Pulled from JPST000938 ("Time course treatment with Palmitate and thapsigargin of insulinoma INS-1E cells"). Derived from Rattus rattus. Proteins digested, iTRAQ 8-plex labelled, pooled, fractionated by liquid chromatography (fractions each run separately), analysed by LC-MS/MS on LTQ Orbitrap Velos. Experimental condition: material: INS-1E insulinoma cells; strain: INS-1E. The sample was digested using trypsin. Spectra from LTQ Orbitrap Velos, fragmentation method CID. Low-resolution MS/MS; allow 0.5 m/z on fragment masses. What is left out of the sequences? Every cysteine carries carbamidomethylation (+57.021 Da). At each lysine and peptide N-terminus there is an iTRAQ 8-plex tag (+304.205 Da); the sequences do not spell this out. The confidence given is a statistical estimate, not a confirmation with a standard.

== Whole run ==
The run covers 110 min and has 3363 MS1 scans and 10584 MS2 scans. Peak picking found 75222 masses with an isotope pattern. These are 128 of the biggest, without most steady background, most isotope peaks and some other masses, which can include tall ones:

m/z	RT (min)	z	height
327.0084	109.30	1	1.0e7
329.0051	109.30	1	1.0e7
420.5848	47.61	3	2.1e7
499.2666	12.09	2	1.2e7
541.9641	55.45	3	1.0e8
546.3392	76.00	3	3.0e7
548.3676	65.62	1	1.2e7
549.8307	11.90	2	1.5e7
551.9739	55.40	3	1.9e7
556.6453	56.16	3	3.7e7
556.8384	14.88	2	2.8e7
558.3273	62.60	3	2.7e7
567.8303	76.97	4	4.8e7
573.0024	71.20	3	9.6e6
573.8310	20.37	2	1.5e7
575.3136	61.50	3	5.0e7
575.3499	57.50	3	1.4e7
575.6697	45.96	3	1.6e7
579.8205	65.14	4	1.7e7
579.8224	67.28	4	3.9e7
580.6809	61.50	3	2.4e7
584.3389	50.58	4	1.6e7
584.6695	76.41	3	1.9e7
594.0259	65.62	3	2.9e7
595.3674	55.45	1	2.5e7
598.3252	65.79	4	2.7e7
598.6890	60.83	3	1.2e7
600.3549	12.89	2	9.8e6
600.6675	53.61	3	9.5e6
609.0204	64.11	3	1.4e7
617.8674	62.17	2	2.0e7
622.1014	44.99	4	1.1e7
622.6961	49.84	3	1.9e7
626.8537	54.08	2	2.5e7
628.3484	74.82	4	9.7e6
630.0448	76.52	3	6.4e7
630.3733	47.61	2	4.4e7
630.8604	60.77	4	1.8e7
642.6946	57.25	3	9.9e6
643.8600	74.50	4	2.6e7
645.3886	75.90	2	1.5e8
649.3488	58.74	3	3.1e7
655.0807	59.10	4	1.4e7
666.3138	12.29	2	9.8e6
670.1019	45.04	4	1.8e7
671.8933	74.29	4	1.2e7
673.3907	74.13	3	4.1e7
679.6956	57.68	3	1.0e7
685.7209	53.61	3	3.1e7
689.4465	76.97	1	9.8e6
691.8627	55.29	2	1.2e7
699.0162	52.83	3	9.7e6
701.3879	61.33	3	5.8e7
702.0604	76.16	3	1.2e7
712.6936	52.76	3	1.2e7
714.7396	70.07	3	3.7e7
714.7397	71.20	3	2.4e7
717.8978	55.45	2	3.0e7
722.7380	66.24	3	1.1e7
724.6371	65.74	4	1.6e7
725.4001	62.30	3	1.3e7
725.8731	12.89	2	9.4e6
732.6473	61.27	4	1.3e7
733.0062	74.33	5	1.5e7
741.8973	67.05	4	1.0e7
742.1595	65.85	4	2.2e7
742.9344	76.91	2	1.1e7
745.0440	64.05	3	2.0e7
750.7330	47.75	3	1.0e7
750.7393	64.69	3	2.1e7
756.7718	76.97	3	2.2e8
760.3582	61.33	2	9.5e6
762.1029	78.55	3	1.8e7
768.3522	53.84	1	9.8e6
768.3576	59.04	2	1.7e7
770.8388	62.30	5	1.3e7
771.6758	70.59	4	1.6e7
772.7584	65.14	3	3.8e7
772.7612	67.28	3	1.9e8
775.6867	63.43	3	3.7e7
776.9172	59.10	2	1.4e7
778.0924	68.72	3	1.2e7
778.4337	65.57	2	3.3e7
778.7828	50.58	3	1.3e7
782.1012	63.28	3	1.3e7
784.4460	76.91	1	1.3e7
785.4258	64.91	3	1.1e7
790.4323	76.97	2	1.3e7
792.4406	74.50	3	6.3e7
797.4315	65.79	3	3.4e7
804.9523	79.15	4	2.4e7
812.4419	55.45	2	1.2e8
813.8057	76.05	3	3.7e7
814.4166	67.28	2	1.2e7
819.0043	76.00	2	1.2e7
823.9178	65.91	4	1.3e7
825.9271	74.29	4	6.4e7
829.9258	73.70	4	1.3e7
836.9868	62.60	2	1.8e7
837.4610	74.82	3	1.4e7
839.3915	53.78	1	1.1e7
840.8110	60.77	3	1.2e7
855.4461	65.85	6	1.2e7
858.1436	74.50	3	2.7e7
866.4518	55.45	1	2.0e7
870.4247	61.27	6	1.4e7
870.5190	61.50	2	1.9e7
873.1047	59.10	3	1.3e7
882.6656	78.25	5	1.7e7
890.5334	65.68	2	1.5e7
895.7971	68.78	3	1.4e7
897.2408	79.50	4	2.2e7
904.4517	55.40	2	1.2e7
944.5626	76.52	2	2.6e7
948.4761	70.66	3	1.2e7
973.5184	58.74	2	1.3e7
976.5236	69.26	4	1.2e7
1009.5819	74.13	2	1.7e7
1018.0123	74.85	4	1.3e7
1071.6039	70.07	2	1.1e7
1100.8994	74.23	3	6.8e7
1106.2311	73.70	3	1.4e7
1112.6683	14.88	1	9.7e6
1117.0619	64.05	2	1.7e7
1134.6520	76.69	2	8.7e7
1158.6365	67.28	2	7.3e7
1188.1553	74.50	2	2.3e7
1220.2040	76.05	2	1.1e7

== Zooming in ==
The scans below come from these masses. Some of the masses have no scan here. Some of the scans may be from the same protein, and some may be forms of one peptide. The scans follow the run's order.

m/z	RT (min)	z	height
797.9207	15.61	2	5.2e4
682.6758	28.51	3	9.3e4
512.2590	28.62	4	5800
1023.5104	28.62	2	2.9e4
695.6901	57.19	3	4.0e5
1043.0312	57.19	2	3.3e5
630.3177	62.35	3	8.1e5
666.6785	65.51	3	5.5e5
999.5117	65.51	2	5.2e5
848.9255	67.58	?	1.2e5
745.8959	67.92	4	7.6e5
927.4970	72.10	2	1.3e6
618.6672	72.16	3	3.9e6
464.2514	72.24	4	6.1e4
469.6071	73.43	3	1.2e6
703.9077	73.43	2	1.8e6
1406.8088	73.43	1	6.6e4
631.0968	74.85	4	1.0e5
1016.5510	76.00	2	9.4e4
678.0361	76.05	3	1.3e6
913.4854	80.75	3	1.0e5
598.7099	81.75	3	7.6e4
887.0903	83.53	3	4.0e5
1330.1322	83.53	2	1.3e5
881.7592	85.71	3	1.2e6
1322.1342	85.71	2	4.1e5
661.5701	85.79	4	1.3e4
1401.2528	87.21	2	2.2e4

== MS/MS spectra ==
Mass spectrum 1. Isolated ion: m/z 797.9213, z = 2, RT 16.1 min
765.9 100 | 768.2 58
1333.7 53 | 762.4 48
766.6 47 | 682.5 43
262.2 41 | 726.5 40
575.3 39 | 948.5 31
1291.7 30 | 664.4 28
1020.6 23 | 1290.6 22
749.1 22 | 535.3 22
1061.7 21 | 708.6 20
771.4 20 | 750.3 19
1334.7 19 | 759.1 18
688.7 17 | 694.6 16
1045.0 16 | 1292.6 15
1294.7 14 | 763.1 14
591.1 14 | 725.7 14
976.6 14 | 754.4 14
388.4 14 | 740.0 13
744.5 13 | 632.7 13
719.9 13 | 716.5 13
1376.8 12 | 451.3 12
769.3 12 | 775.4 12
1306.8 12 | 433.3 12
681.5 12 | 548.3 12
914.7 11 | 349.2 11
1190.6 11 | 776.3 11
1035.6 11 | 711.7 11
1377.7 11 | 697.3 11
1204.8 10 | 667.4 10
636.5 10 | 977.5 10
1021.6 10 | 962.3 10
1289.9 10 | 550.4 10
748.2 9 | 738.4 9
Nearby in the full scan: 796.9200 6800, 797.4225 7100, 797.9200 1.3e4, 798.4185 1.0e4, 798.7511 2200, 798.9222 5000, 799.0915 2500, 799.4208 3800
Fragment annotation: 262.2 -> y2 | 575.3 -> y5 | 775.4 -> y7 | 388.4 -> y7++ | 535.3 -> b2 | 664.4 -> b3 | 1020.6 -> b6 | 1333.7 -> b9 | 636.5 -> a3 | 1021.6 -> b6 M+1 | 1334.7 -> b9 M+1
First choice: TEERAELAESR
Est. probability: 0.95

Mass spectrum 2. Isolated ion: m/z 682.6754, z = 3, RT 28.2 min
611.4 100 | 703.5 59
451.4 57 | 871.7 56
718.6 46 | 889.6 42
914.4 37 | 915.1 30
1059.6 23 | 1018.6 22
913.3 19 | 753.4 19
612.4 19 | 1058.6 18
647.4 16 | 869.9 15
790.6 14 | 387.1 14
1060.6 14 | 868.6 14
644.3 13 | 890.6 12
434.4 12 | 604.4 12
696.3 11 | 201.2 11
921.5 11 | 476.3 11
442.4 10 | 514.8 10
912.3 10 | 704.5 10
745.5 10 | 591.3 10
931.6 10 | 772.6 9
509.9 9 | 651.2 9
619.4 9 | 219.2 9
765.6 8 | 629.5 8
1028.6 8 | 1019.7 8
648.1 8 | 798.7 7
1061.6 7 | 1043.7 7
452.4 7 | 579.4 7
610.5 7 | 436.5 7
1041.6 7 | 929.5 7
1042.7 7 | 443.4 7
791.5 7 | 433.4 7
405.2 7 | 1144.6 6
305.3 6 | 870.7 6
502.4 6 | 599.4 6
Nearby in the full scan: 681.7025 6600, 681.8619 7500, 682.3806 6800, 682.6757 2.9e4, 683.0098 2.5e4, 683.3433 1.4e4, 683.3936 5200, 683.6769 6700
Fragment annotation: 451.4 -> y1 | 611.4 -> y2 | 868.6 -> y5 | 1028.6 -> y6 | 514.8 -> y6++ | 579.4 -> y7++ | 476.3 -> b2 | 604.4 -> b3 | 703.5 -> b4 | 790.6 -> b5 | 889.6 -> b6 | 1018.6 -> b7 | 509.9 -> b7++ | 647.4 -> b9++ | 718.6 -> b11++ | 798.7 -> b12++ | 433.4 -> y1-H2O | 434.4 -> y1-NH3 | 772.6 -> b5-H2O | 436.5 -> b6-H2O++ | 452.4 -> y1 M+1 | 612.4 -> y2 M+1 | 704.5 -> b4 M+1 | 791.5 -> b5 M+1 | 890.6 -> b6 M+1 | 1019.7 -> b7 M+1
First choice: GNQVSVECDAACK
Est. probability: 0.99

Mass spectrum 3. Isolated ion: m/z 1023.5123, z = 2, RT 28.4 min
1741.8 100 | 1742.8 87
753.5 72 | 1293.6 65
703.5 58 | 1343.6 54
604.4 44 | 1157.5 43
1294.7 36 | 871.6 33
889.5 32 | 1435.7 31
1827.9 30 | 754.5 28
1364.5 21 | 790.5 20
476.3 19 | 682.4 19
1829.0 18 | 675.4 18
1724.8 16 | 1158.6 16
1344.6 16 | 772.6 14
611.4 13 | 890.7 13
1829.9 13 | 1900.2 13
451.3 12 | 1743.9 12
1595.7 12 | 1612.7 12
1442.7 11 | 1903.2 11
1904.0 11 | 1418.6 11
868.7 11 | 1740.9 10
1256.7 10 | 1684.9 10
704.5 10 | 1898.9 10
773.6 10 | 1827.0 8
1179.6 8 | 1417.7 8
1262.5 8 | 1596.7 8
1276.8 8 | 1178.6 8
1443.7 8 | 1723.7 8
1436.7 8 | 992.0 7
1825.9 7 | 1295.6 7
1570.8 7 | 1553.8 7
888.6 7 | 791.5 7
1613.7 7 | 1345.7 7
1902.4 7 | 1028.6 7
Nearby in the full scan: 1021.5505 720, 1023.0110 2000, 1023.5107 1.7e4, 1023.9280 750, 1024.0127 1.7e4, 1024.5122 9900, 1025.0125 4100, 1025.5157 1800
The same neutral mass as scan 2, at another charge and at about the same time. Shared peaks include scan 2's b2, b3, b4, b5, b6, y1, y2 and y6.
Fragment annotation: 451.3 -> y1 | 611.4 -> y2 | 682.4 -> y3 | 753.5 -> y4 | 1028.6 -> y6 | 1157.5 -> y7 | 1256.7 -> y8 | 1343.6 -> y9 | 1442.7 -> y10 | 1570.8 -> y11 | 1684.9 -> y12 | 476.3 -> b2 | 604.4 -> b3 | 703.5 -> b4 | 790.5 -> b5 | 889.5 -> b6 | 1178.6 -> b8 | 1293.6 -> b9 | 1364.5 -> b10 | 1435.7 -> b11 | 1595.7 -> b12 | 1553.8 -> y11-NH3 | 772.6 -> b5-H2O | 871.6 -> b6-H2O | 1417.7 -> b11-H2O | 1418.6 -> b11-NH3 | 675.4 -> a4 | 704.5 -> b4 M+1 | 754.5 -> y4 M+1 | 791.5 -> b5 M+1 | 890.7 -> b6 M+1 | 1158.6 -> y7 M+1 | 1294.7 -> b9 M+1 | 1344.6 -> y9 M+1 | 1436.7 -> b11 M+1 | 1443.7 -> y10 M+1 | 1596.7 -> b12 M+1
First choice: GNQVSVECDAACK
Est. probability: 0.99

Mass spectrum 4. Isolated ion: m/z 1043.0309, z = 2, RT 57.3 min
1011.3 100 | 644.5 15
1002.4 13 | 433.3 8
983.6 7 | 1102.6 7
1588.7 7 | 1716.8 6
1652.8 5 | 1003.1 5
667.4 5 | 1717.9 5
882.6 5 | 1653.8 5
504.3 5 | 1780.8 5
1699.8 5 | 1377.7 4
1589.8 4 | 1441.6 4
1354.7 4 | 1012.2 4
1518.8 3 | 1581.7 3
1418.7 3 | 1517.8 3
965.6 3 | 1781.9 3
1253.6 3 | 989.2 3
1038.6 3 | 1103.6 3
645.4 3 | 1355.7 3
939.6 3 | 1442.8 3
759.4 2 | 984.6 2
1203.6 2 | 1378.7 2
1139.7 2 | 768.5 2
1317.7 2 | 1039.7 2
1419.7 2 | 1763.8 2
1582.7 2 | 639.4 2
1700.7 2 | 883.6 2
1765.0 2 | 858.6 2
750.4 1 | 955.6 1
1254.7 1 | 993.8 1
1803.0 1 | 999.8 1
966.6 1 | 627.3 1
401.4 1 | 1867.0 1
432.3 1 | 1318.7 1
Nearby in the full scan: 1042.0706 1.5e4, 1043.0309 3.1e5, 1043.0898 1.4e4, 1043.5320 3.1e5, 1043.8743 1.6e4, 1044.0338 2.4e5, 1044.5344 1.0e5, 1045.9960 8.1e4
Fragment annotation: 401.4 -> y3 | 644.5 -> y5 | 759.4 -> y6 | 1102.6 -> y9 | 1203.6 -> y10 | 1317.7 -> y11 | 1418.7 -> y12 | 1581.7 -> y13 | 1652.8 -> y14 | 433.3 -> b1 | 504.3 -> b2 | 667.4 -> b3 | 768.5 -> b4 | 882.6 -> b5 | 983.6 -> b6 | 1441.6 -> b10 | 627.3 -> y5-NH3 | 750.4 -> b4-H2O | 965.6 -> b6-H2O | 1780.8 -> b13-NH3 | 639.4 -> a3 | 645.4 -> y5 M+1 | 883.6 -> b5 M+1 | 984.6 -> b6 M+1 | 1103.6 -> y9 M+1 | 1318.7 -> y11 M+1 | 1419.7 -> y12 M+1 | 1442.8 -> b10 M+1 | 1582.7 -> y13 M+1 | 1653.8 -> y14 M+1 | 1781.9 -> b13-NH3 M+1
First choice: QAYTNTPM(ox)VDNELLR
Est. probability: 0.99

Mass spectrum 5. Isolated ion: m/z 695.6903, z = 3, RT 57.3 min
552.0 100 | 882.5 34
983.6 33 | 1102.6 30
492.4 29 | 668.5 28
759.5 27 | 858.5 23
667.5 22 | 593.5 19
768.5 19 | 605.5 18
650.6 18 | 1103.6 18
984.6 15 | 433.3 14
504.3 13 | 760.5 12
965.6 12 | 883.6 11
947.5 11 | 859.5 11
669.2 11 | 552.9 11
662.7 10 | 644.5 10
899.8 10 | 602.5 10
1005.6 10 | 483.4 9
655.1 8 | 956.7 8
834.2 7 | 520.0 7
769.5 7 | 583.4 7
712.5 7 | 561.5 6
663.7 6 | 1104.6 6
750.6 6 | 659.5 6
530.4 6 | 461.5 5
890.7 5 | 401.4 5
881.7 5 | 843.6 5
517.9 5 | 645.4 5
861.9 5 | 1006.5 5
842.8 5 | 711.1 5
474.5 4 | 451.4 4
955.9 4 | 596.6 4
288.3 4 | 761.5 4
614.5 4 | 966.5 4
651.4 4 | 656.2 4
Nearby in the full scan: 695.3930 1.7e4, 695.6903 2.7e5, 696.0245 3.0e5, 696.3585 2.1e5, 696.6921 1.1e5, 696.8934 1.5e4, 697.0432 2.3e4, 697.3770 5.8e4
Same neutral mass as scan 4, at another charge and at about the same time. Recurring here: scan 4's b3, b4, b5, b6, y3, y5, y6 and y9.
Fragment annotation: 288.3 -> y2 | 401.4 -> y3 | 530.4 -> y4 | 644.5 -> y5 | 759.5 -> y6 | 858.5 -> y7 | 1005.6 -> y8 | 1102.6 -> y9 | 552.0 -> y9++ | 602.5 -> y10++ | 659.5 -> y11++ | 433.3 -> b1 | 504.3 -> b2 | 667.5 -> b3 | 768.5 -> b4 | 882.5 -> b5 | 983.6 -> b6 | 492.4 -> b6++ | 614.5 -> b8++ | 899.8 -> b13++ | 593.5 -> y10-H2O++ | 650.6 -> y11-H2O++ | 965.6 -> b6-H2O | 605.5 -> b8-H2O++ | 655.1 -> b9-H2O++ | 712.5 -> b10-H2O++ | 645.4 -> y5 M+1 | 760.5 -> y6 M+1 | 859.5 -> y7 M+1 | 883.6 -> b5 M+1 | 984.6 -> b6 M+1 | 1006.5 -> y8 M+1 | 1103.6 -> y9 M+1
First choice: QAYTNTPM(ox)VDNELLR
Est. probability: 0.99

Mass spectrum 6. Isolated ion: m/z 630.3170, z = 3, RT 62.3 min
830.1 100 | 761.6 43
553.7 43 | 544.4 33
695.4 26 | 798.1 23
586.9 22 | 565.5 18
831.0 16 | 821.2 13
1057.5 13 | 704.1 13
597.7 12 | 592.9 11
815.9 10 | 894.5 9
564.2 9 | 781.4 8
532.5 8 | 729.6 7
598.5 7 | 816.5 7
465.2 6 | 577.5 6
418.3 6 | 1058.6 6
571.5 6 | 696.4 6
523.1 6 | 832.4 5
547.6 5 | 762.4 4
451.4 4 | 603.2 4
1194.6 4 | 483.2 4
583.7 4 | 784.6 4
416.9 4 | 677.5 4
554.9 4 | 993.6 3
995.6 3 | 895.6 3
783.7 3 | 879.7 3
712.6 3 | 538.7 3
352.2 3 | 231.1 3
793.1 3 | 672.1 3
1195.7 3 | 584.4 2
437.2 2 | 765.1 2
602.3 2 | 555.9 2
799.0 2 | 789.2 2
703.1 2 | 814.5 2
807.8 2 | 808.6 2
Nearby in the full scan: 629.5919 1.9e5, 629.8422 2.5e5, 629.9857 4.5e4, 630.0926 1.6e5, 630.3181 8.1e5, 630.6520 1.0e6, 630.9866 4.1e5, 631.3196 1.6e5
Fragment annotation: 231.1 -> y2 | 483.2 -> y4 | 695.4 -> y6 | 832.4 -> y7 | 416.9 -> y7++ | 995.6 -> y8 | 418.3 -> b1 | 565.5 -> b2 | 781.4 -> b4 | 894.5 -> b5 | 1057.5 -> b6 | 1194.6 -> b7 | 597.7 -> b7++ | 704.1 -> b9++ | 761.6 -> b10++ | 830.1 -> b11++ | 553.7 -> b11+++ | 879.7 -> b12++ | 586.9 -> b12+++ | 465.2 -> y4-H2O | 814.5 -> y7-H2O | 696.4 -> y6 M+1 | 895.6 -> b5 M+1 | 1058.6 -> b6 M+1 | 1195.7 -> b7 M+1
First choice: LM(ox)SELYHPDDHVL
Est. probability: 0.99

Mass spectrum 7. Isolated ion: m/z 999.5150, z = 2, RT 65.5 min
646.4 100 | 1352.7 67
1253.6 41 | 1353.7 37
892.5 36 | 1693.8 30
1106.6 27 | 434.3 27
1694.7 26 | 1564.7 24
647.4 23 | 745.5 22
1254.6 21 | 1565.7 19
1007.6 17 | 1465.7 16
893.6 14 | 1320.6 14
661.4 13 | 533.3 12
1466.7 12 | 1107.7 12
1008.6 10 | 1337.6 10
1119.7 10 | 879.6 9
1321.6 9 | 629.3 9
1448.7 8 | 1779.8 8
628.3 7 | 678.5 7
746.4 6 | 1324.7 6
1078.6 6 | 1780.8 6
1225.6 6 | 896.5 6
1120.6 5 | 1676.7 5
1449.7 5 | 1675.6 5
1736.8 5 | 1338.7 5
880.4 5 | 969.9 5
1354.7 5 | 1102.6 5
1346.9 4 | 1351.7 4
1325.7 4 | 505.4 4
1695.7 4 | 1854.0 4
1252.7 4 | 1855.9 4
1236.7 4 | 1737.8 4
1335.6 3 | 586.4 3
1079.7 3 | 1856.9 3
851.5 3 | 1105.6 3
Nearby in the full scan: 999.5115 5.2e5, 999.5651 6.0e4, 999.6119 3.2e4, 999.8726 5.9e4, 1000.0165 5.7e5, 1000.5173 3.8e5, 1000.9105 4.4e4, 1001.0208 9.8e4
Fragment annotation: 646.4 -> y6 | 745.5 -> y7 | 892.5 -> y8 | 1119.7 -> y10 | 1337.6 -> y11 | 1465.7 -> y12 | 1564.7 -> y13 | 434.3 -> b1 | 533.3 -> b2 | 661.4 -> b3 | 879.6 -> b4 | 1007.6 -> b5 | 1106.6 -> b6 | 1253.6 -> b7 | 1352.7 -> b8 | 1736.8 -> b12 | 628.3 -> y6-H2O | 629.3 -> y6-NH3 | 1102.6 -> y10-NH3 | 1320.6 -> y11-NH3 | 1448.7 -> y12-NH3 | 1236.7 -> b7-NH3 | 1335.6 -> b8-NH3 | 505.4 -> a2 | 851.5 -> a4 | 1078.6 -> a6 | 1225.6 -> a7 | 1324.7 -> a8 | 647.4 -> y6 M+1 | 746.4 -> y7 M+1 | 880.4 -> b4 M+1 | 893.6 -> y8 M+1 | 1008.6 -> b5 M+1 | 1107.7 -> b6 M+1 | 1120.6 -> y10 M+1 | 1254.6 -> b7 M+1 | 1321.6 -> y11-NH3 M+1 | 1338.7 -> y11 M+1 | 1353.7 -> b8 M+1 | 1466.7 -> y12 M+1 | 1565.7 -> y13 M+1 | 1737.8 -> b12 M+1
First choice: EVQW(diox)QVFVPSAESR
Est. probability: 0.90

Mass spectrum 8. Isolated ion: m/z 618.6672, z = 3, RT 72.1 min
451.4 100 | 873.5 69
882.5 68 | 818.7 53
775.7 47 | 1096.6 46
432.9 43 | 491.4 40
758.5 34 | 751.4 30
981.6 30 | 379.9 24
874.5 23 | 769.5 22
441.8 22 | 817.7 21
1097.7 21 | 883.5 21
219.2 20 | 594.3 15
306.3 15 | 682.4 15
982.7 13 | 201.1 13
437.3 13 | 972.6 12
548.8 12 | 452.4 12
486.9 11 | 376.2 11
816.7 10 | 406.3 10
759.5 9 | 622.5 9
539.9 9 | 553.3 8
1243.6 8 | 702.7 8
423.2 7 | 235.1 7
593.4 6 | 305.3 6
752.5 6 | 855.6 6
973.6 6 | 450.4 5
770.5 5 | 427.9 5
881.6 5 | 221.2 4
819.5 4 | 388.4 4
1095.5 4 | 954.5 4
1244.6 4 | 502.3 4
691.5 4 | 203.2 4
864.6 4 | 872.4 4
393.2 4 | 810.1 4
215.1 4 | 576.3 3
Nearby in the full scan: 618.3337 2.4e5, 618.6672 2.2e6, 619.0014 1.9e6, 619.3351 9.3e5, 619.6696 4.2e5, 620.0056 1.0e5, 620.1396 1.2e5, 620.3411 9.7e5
Fragment annotation: 451.4 -> y1 | 306.3 -> y2++ | 758.5 -> y3 | 379.9 -> y3++ | 873.5 -> y4 | 437.3 -> y4++ | 972.6 -> y5 | 486.9 -> y5++ | 406.3 -> b1 | 553.3 -> b2 | 682.4 -> b3 | 769.5 -> b4 | 882.5 -> b5 | 441.8 -> b5++ | 981.6 -> b6 | 491.4 -> b6++ | 1096.6 -> b7 | 548.8 -> b7++ | 1243.6 -> b8 | 622.5 -> b8++ | 593.4 -> y2-H2O | 594.3 -> y2-NH3 | 751.4 -> b4-H2O | 864.6 -> b5-H2O | 432.9 -> b5-H2O++ | 539.9 -> b7-H2O++ | 452.4 -> y1 M+1 | 752.5 -> b4-H2O M+1 | 759.5 -> y3 M+1 | 770.5 -> b4 M+1 | 874.5 -> y4 M+1 | 883.5 -> b5 M+1 | 973.6 -> y5 M+1 | 982.7 -> b6 M+1 | 1097.7 -> b7 M+1 | 1244.6 -> b8 M+1
First choice: TFESLVDFCK
Est. probability: 0.99

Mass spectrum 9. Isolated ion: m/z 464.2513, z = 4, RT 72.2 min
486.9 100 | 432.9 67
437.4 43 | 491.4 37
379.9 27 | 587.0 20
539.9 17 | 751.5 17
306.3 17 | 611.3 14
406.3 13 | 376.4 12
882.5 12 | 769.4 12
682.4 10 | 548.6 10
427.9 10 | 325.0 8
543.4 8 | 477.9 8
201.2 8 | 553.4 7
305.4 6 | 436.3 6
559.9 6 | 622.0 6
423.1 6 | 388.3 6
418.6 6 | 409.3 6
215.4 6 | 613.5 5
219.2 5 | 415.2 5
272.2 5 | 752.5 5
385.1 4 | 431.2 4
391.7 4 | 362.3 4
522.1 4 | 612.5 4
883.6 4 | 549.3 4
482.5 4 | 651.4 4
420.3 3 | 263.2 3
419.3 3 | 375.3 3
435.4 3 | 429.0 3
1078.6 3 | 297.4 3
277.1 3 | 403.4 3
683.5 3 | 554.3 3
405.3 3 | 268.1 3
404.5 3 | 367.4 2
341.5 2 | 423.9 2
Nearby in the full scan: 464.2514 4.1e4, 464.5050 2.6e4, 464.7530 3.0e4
Same neutral mass as scan 8, in a different charge state and at about the same time. Recurring here: that scan's b4, b5, b6++, b7++, y2++, y3++, y4++ and y5++.
Fragment annotation: 611.3 -> y2 | 306.3 -> y2++ | 379.9 -> y3++ | 437.4 -> y4++ | 486.9 -> y5++ | 543.4 -> y6++ | 587.0 -> y7++ | 651.4 -> y8++ | 406.3 -> b1 | 553.4 -> b2 | 682.4 -> b3 | 769.4 -> b4 | 882.5 -> b5 | 491.4 -> b6++ | 548.6 -> b7++ | 751.5 -> b4-H2O | 432.9 -> b5-H2O++ | 1078.6 -> b7-H2O | 539.9 -> b7-H2O++ | 554.3 -> b2 M+1 | 612.5 -> y2 M+1 | 683.5 -> b3 M+1 | 752.5 -> b4-H2O M+1 | 883.6 -> b5 M+1
First choice: TFESLVDFCK
Est. probability: 0.99

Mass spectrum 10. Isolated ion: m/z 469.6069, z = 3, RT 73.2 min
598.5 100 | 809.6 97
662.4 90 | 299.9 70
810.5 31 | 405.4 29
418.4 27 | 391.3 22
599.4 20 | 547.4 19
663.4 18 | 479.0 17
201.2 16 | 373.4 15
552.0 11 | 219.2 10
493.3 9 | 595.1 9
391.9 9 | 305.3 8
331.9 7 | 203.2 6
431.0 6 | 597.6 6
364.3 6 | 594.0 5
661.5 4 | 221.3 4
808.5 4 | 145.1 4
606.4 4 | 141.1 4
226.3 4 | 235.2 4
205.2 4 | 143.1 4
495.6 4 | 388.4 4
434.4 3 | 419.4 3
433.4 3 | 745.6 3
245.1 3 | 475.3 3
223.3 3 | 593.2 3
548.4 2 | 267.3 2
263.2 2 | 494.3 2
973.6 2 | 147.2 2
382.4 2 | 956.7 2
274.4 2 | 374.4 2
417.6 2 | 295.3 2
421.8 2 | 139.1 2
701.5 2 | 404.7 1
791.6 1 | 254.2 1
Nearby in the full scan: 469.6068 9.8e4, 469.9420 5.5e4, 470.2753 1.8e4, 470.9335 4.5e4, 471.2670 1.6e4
Fragment annotation: 226.3 -> y3++ | 598.5 -> y4 | 299.9 -> y4++ | 745.6 -> y5 | 373.4 -> y5++ | 495.6 -> y7++ | 418.4 -> b1 | 662.4 -> b3 | 809.6 -> b4 | 405.4 -> b4++ | 956.7 -> b5 | 479.0 -> b5++ | 433.4 -> y3-H2O | 547.4 -> b2-H2O | 419.4 -> b1 M+1 | 548.4 -> b2-H2O M+1 | 599.4 -> y4 M+1 | 663.4 -> b3 M+1 | 810.5 -> b4 M+1
First choice: IFPFFIYR
Est. probability: 0.90

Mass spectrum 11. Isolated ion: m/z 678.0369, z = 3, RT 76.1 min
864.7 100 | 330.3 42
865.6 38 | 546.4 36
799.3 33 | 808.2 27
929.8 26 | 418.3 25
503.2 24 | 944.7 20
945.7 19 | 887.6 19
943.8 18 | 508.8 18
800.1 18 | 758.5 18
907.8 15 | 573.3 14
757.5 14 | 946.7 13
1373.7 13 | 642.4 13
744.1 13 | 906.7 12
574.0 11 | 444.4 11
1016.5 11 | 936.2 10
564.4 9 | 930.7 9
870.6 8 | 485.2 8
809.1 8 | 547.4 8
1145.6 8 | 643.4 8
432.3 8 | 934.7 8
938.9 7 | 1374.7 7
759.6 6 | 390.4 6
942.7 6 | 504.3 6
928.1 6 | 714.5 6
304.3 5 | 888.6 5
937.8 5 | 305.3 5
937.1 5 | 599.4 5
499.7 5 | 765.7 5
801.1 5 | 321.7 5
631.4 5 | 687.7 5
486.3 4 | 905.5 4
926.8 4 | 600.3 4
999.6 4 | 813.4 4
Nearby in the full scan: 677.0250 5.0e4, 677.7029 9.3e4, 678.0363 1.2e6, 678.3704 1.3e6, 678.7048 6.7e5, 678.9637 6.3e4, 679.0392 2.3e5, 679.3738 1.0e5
Fragment annotation: 304.3 -> y2 | 432.3 -> y3 | 503.2 -> y4 | 444.4 -> y7++ | 508.8 -> y8++ | 744.1 -> y12++ | 808.2 -> y13++ | 418.3 -> b1 | 546.4 -> b2 | 758.5 -> b4 | 765.7 -> b10++ | 864.7 -> b12++ | 929.8 -> b13++ | 485.2 -> y4-H2O | 870.6 -> b5-NH3 | 390.4 -> a1 | 631.4 -> a3 | 330.3 -> y5++ or b3++ | 564.4 -> b7-H2O++ or y9-H2O++ | 573.3 -> y9++ or b7++ | 642.4 -> y5-NH3 or b3-NH3 | 887.6 -> b5 or y7 | 1016.5 -> y8 or b6 | 1373.7 -> y11 or b9 | 504.3 -> y4 M+1 | 547.4 -> b2 M+1 | 759.6 -> b4 M+1
First choice: IQLVEEELDRAQER
Est. probability: 0.99

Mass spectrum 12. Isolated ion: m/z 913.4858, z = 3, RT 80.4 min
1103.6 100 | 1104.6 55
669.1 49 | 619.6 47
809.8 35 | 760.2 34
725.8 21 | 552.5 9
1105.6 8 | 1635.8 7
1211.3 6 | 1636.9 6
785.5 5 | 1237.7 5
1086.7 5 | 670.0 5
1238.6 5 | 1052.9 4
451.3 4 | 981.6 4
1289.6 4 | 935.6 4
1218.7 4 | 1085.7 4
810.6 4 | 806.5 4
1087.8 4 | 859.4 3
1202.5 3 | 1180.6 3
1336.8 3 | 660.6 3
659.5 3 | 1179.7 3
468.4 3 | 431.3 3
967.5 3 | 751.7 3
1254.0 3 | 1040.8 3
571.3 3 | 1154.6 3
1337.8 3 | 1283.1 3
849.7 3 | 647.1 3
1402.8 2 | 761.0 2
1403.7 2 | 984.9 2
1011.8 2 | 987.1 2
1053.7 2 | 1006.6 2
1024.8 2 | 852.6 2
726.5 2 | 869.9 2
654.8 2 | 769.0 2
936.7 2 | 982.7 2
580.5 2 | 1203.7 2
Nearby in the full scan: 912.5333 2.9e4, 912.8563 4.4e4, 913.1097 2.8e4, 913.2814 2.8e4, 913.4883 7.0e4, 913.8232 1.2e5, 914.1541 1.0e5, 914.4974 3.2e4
Fragment annotation: 431.3 -> y3 | 659.5 -> y5 | 806.5 -> y6 | 935.6 -> y7 | 1006.6 -> y8 | 1103.6 -> y9 | 552.5 -> y9++ | 1289.6 -> y11 | 1402.8 -> y12 | 751.7 -> y13++ | 785.5 -> b4 | 981.6 -> b6 | 1237.7 -> b9 | 619.6 -> b9++ | 1336.8 -> b10 | 669.1 -> b10++ | 725.8 -> b11++ | 769.0 -> b12++ | 1635.8 -> b13 | 1040.8 -> b17++ | 1218.7 -> b20++ | 1085.7 -> y9-H2O | 760.2 -> b12-H2O++ | 809.8 -> b13-H2O++ | 936.7 -> y7 M+1 | 982.7 -> b6 M+1 | 1104.6 -> y9 M+1 | 1238.6 -> b9 M+1 | 1337.8 -> b10 M+1 | 1403.7 -> y12 M+1 | 1636.9 -> b13 M+1
First choice: YLGM(ox)PVANAVISVPAEFDLQQR
Est. probability: 0.99

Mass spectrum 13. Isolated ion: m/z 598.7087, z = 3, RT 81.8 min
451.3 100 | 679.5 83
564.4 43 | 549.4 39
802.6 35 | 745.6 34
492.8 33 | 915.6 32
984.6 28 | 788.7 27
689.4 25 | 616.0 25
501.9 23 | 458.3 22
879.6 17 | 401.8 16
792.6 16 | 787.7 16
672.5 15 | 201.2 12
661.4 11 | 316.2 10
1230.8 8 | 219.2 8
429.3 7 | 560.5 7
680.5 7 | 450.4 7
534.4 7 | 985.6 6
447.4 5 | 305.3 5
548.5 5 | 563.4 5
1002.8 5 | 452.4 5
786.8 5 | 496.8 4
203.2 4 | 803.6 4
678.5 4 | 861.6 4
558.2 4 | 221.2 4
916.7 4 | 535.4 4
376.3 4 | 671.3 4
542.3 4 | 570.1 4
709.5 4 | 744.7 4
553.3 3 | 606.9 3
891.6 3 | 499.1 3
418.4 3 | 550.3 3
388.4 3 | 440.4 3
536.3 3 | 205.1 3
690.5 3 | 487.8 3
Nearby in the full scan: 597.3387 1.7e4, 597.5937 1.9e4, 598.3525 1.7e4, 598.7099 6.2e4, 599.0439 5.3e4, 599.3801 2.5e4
Fragment annotation: 451.3 -> y1 | 564.4 -> y2 | 679.5 -> y3 | 792.6 -> y4 | 879.6 -> y5 | 440.4 -> y5++ | 496.8 -> y6++ | 553.3 -> y7++ | 376.3 -> b1 | 447.4 -> b2 | 560.5 -> b3 | 689.4 -> b4 | 802.6 -> b5 | 401.8 -> b5++ | 915.6 -> b6 | 458.3 -> b6++ | 1002.8 -> b7 | 501.9 -> b7++ | 1230.8 -> b9 | 616.0 -> b9++ | 672.5 -> b10++ | 861.6 -> y5-H2O | 429.3 -> b2-H2O | 984.6 -> b7-H2O | 492.8 -> b7-H2O++ | 549.4 -> b8-H2O++ | 606.9 -> b9-H2O++ | 661.4 -> y3-H2O or a4 | 452.4 -> y1 M+1 | 680.5 -> y3 M+1 | 690.5 -> b4 M+1 | 803.6 -> b5 M+1 | 916.7 -> b6 M+1 | 985.6 -> b7-H2O M+1
First choice: AALELLSLDLK
Est. probability: 0.99

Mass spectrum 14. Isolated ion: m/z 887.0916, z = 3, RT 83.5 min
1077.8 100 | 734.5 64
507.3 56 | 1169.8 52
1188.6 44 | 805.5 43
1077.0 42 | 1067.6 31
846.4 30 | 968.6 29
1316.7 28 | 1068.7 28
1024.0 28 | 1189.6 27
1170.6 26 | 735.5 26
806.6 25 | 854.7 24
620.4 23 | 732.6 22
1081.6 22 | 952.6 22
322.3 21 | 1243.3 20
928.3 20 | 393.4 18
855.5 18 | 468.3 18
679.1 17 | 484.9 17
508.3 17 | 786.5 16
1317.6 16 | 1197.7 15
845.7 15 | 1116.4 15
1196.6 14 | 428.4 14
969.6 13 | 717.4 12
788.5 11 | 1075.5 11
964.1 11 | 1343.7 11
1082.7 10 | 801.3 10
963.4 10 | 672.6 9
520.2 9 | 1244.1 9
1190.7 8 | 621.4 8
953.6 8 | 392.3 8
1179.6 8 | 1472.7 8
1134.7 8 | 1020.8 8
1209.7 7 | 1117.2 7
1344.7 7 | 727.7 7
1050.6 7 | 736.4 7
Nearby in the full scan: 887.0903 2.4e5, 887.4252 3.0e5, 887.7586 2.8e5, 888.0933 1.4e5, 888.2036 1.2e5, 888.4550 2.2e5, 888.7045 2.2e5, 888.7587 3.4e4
Fragment annotation: 322.3 -> y2 | 393.4 -> y3 | 507.3 -> y4 | 620.4 -> y5 | 734.5 -> y6 | 805.5 -> y7 | 952.6 -> y8 | 1067.6 -> y9 | 1196.6 -> y10 | 1343.7 -> y11 | 672.6 -> y11++ | 468.3 -> b1 | 1075.5 -> b6 | 1188.6 -> b7 | 1316.7 -> b8 | 732.6 -> b9++ | 854.7 -> b11++ | 928.3 -> b12++ | 963.4 -> b13++ | 1020.8 -> b14++ | 1077.0 -> b15++ | 1169.8 -> b17++ | 1243.3 -> b18++ | 717.4 -> y6-NH3 | 1050.6 -> y9-NH3 | 1179.6 -> y10-NH3 | 727.7 -> y12-H2O++ | 1170.6 -> b7-H2O | 508.3 -> y4 M+1 | 621.4 -> y5 M+1 | 735.5 -> y6 M+1 | 806.6 -> y7 M+1 | 953.6 -> y8 M+1 | 1189.6 -> b7 M+1 | 1317.6 -> b8 M+1 | 1344.7 -> y11 M+1
First choice: YGM(diox)NCLIQFEDFANLNAFR
Est. probability: 0.85
Not ruled out: something else, 0.15

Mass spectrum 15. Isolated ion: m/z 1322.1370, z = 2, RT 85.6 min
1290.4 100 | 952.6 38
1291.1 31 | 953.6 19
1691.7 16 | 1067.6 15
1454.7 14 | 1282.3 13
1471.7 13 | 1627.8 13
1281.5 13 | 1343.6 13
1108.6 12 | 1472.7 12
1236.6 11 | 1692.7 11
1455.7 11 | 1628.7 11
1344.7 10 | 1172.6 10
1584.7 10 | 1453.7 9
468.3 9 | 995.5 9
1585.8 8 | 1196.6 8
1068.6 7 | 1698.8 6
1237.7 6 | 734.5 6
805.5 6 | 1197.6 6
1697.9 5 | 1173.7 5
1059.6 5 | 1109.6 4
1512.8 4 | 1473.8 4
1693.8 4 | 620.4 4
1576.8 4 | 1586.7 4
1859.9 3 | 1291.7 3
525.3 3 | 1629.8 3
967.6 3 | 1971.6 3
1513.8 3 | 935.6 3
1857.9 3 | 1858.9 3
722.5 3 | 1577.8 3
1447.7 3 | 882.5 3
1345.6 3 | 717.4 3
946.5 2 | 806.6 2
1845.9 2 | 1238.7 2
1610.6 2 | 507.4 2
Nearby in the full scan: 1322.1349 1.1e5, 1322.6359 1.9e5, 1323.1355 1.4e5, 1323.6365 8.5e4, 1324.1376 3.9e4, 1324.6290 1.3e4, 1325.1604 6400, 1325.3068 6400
Compared with scan 14, the neutral mass is about 15.99 Da lighter. Recurring here: that scan's b1, y5, y6, y7, y8, y9, y10 and y11. Moved by the same mass: that scan's b6 to 1059.6, b7 to 1172.6.
Fragment annotation: 620.4 -> y5 | 734.5 -> y6 | 805.5 -> y7 | 952.6 -> y8 | 1067.6 -> y9 | 1196.6 -> y10 | 1343.6 -> y11 | 1471.7 -> y12 | 1584.7 -> y13 | 1697.9 -> y14 | 1857.9 -> y15 | 468.3 -> b1 | 525.3 -> b2 | 946.5 -> b5 | 1059.6 -> b6 | 1172.6 -> b7 | 1447.7 -> b9 | 1576.8 -> b10 | 1691.7 -> b11 | 717.4 -> y6-NH3 | 935.6 -> y8-NH3 | 1453.7 -> y12-H2O | 1454.7 -> y12-NH3 | 806.6 -> y7 M+1 | 953.6 -> y8 M+1 | 1068.6 -> y9 M+1 | 1173.7 -> b7 M+1 | 1197.6 -> y10 M+1 | 1344.7 -> y11 M+1 | 1455.7 -> y12-NH3 M+1 | 1472.7 -> y12 M+1 | 1577.8 -> b10 M+1 | 1585.8 -> y13 M+1 | 1692.7 -> b11 M+1 | 1698.8 -> y14 M+1 | 1858.9 -> y15 M+1
First choice: YGM(ox)NCLIQFEDFANLNAFR
Est. probability: 0.99

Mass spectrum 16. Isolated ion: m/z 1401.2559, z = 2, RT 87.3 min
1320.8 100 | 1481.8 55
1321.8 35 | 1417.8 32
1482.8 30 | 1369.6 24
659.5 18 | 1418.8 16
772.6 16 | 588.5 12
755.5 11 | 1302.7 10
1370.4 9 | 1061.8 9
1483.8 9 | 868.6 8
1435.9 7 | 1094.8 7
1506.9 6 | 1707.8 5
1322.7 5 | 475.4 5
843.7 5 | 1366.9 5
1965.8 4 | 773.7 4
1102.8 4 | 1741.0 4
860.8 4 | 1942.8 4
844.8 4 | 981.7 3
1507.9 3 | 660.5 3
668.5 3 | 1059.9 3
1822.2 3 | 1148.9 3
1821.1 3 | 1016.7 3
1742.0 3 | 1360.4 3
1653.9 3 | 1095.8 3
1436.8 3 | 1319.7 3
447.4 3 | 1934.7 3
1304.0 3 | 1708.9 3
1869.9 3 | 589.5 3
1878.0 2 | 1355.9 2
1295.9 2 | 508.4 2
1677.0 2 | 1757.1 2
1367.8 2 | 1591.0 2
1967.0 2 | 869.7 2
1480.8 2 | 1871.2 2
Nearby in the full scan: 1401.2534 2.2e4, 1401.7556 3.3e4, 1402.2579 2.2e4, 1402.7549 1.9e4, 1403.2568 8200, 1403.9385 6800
Fragment annotation: 508.4 -> y2 | 668.5 -> y3 | 755.5 -> y4 | 868.6 -> y5 | 981.7 -> y6 | 1094.8 -> y7 | 1320.8 -> y9 | 1435.9 -> y10 | 1506.9 -> y11 | 1653.9 -> y12 | 1741.0 -> y13 | 475.4 -> b2 | 588.5 -> b3 | 659.5 -> b4 | 772.6 -> b5 | 843.7 -> b6 | 1061.8 -> b7 | 1148.9 -> b8 | 1295.9 -> b9 | 1366.9 -> b10 | 1481.8 -> b11 | 1707.8 -> b13 | 1821.1 -> b14 | 1302.7 -> y9-H2O | 447.4 -> a2 | 589.5 -> b3 M+1 | 660.5 -> b4 M+1 | 773.7 -> b5 M+1 | 869.7 -> y5 M+1 | 1095.8 -> y7 M+1 | 1321.8 -> y9 M+1 | 1367.8 -> b10 M+1 | 1436.8 -> y10 M+1 | 1482.8 -> b11 M+1 | 1507.9 -> y11 M+1 | 1708.9 -> b13 M+1 | 1742.0 -> y13 M+1 | 1822.2 -> b14 M+1
First choice: GILAIAW(diox)SM(ox)ADPELLLSCGK
Est. probability: 0.90

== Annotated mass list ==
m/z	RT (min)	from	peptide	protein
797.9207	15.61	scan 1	TEERAELAESR	Tpm3
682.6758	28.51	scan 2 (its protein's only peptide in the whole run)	GNQVSVECDAACK	Nfxl1 (rests on one peptide)
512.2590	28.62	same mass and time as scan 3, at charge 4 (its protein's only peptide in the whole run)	GNQVSVECDAACK	Nfxl1 (rests on one peptide)
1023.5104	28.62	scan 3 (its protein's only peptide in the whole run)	GNQVSVECDAACK	Nfxl1 (rests on one peptide)
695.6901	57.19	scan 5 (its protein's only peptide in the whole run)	QAYTNTPM(ox)VDNELLR	Zc3h13 (rests on one peptide)
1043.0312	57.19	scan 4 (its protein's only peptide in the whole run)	QAYTNTPM(ox)VDNELLR	Zc3h13 (rests on one peptide)
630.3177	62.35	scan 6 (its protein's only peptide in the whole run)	LM(ox)SELYHPDDHVL	Eif2b2 (rests on one peptide)
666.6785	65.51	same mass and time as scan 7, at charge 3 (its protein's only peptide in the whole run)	EVQW(diox)QVFVPSAESR	Nisch (rests on one peptide)
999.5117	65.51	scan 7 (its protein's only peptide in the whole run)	EVQW(diox)QVFVPSAESR	Nisch (rests on one peptide)
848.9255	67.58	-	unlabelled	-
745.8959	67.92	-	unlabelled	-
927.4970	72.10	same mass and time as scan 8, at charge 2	TFESLVDFCK	Hadh
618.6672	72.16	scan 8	TFESLVDFCK	Hadh
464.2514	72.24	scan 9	TFESLVDFCK	Hadh
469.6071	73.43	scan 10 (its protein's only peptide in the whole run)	IFPFFIYR	Grpcb (rests on one peptide)
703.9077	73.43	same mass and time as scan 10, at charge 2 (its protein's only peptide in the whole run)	IFPFFIYR	Grpcb (rests on one peptide)
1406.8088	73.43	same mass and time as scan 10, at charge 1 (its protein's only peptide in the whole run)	IFPFFIYR	Grpcb (rests on one peptide)
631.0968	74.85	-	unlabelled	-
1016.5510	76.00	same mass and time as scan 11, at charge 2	IQLVEEELDRAQER	Tpm3 (or a close relative)
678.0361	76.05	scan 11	IQLVEEELDRAQER	Tpm3 (or a close relative)
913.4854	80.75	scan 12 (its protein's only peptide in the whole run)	YLGM(ox)PVANAVISVPAEFDLQQR	Hspa13 (rests on one peptide)
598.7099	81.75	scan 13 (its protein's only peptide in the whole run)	AALELLSLDLK	Cep250 (rests on one peptide)
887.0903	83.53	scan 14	YGM(diox)NCLIQFEDFANLNAFR	Me1
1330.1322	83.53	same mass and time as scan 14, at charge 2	YGM(diox)NCLIQFEDFANLNAFR	Me1
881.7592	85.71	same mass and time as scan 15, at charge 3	YGM(ox)NCLIQFEDFANLNAFR	Me1
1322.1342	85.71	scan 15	YGM(ox)NCLIQFEDFANLNAFR	Me1
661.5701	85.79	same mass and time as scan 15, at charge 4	YGM(ox)NCLIQFEDFANLNAFR	Me1
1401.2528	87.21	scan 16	GILAIAW(diox)SM(ox)ADPELLLSCGK	Sec31a

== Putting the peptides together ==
- Scans 1 and 11: 2 peptides of Tropomyosin alpha-3 chain (Tpm3, Q63610, Rattus norvegicus). These scans cover residues 56-69 and 143-153 of its 248 residues. 1 of the peptides could also come from a close relative.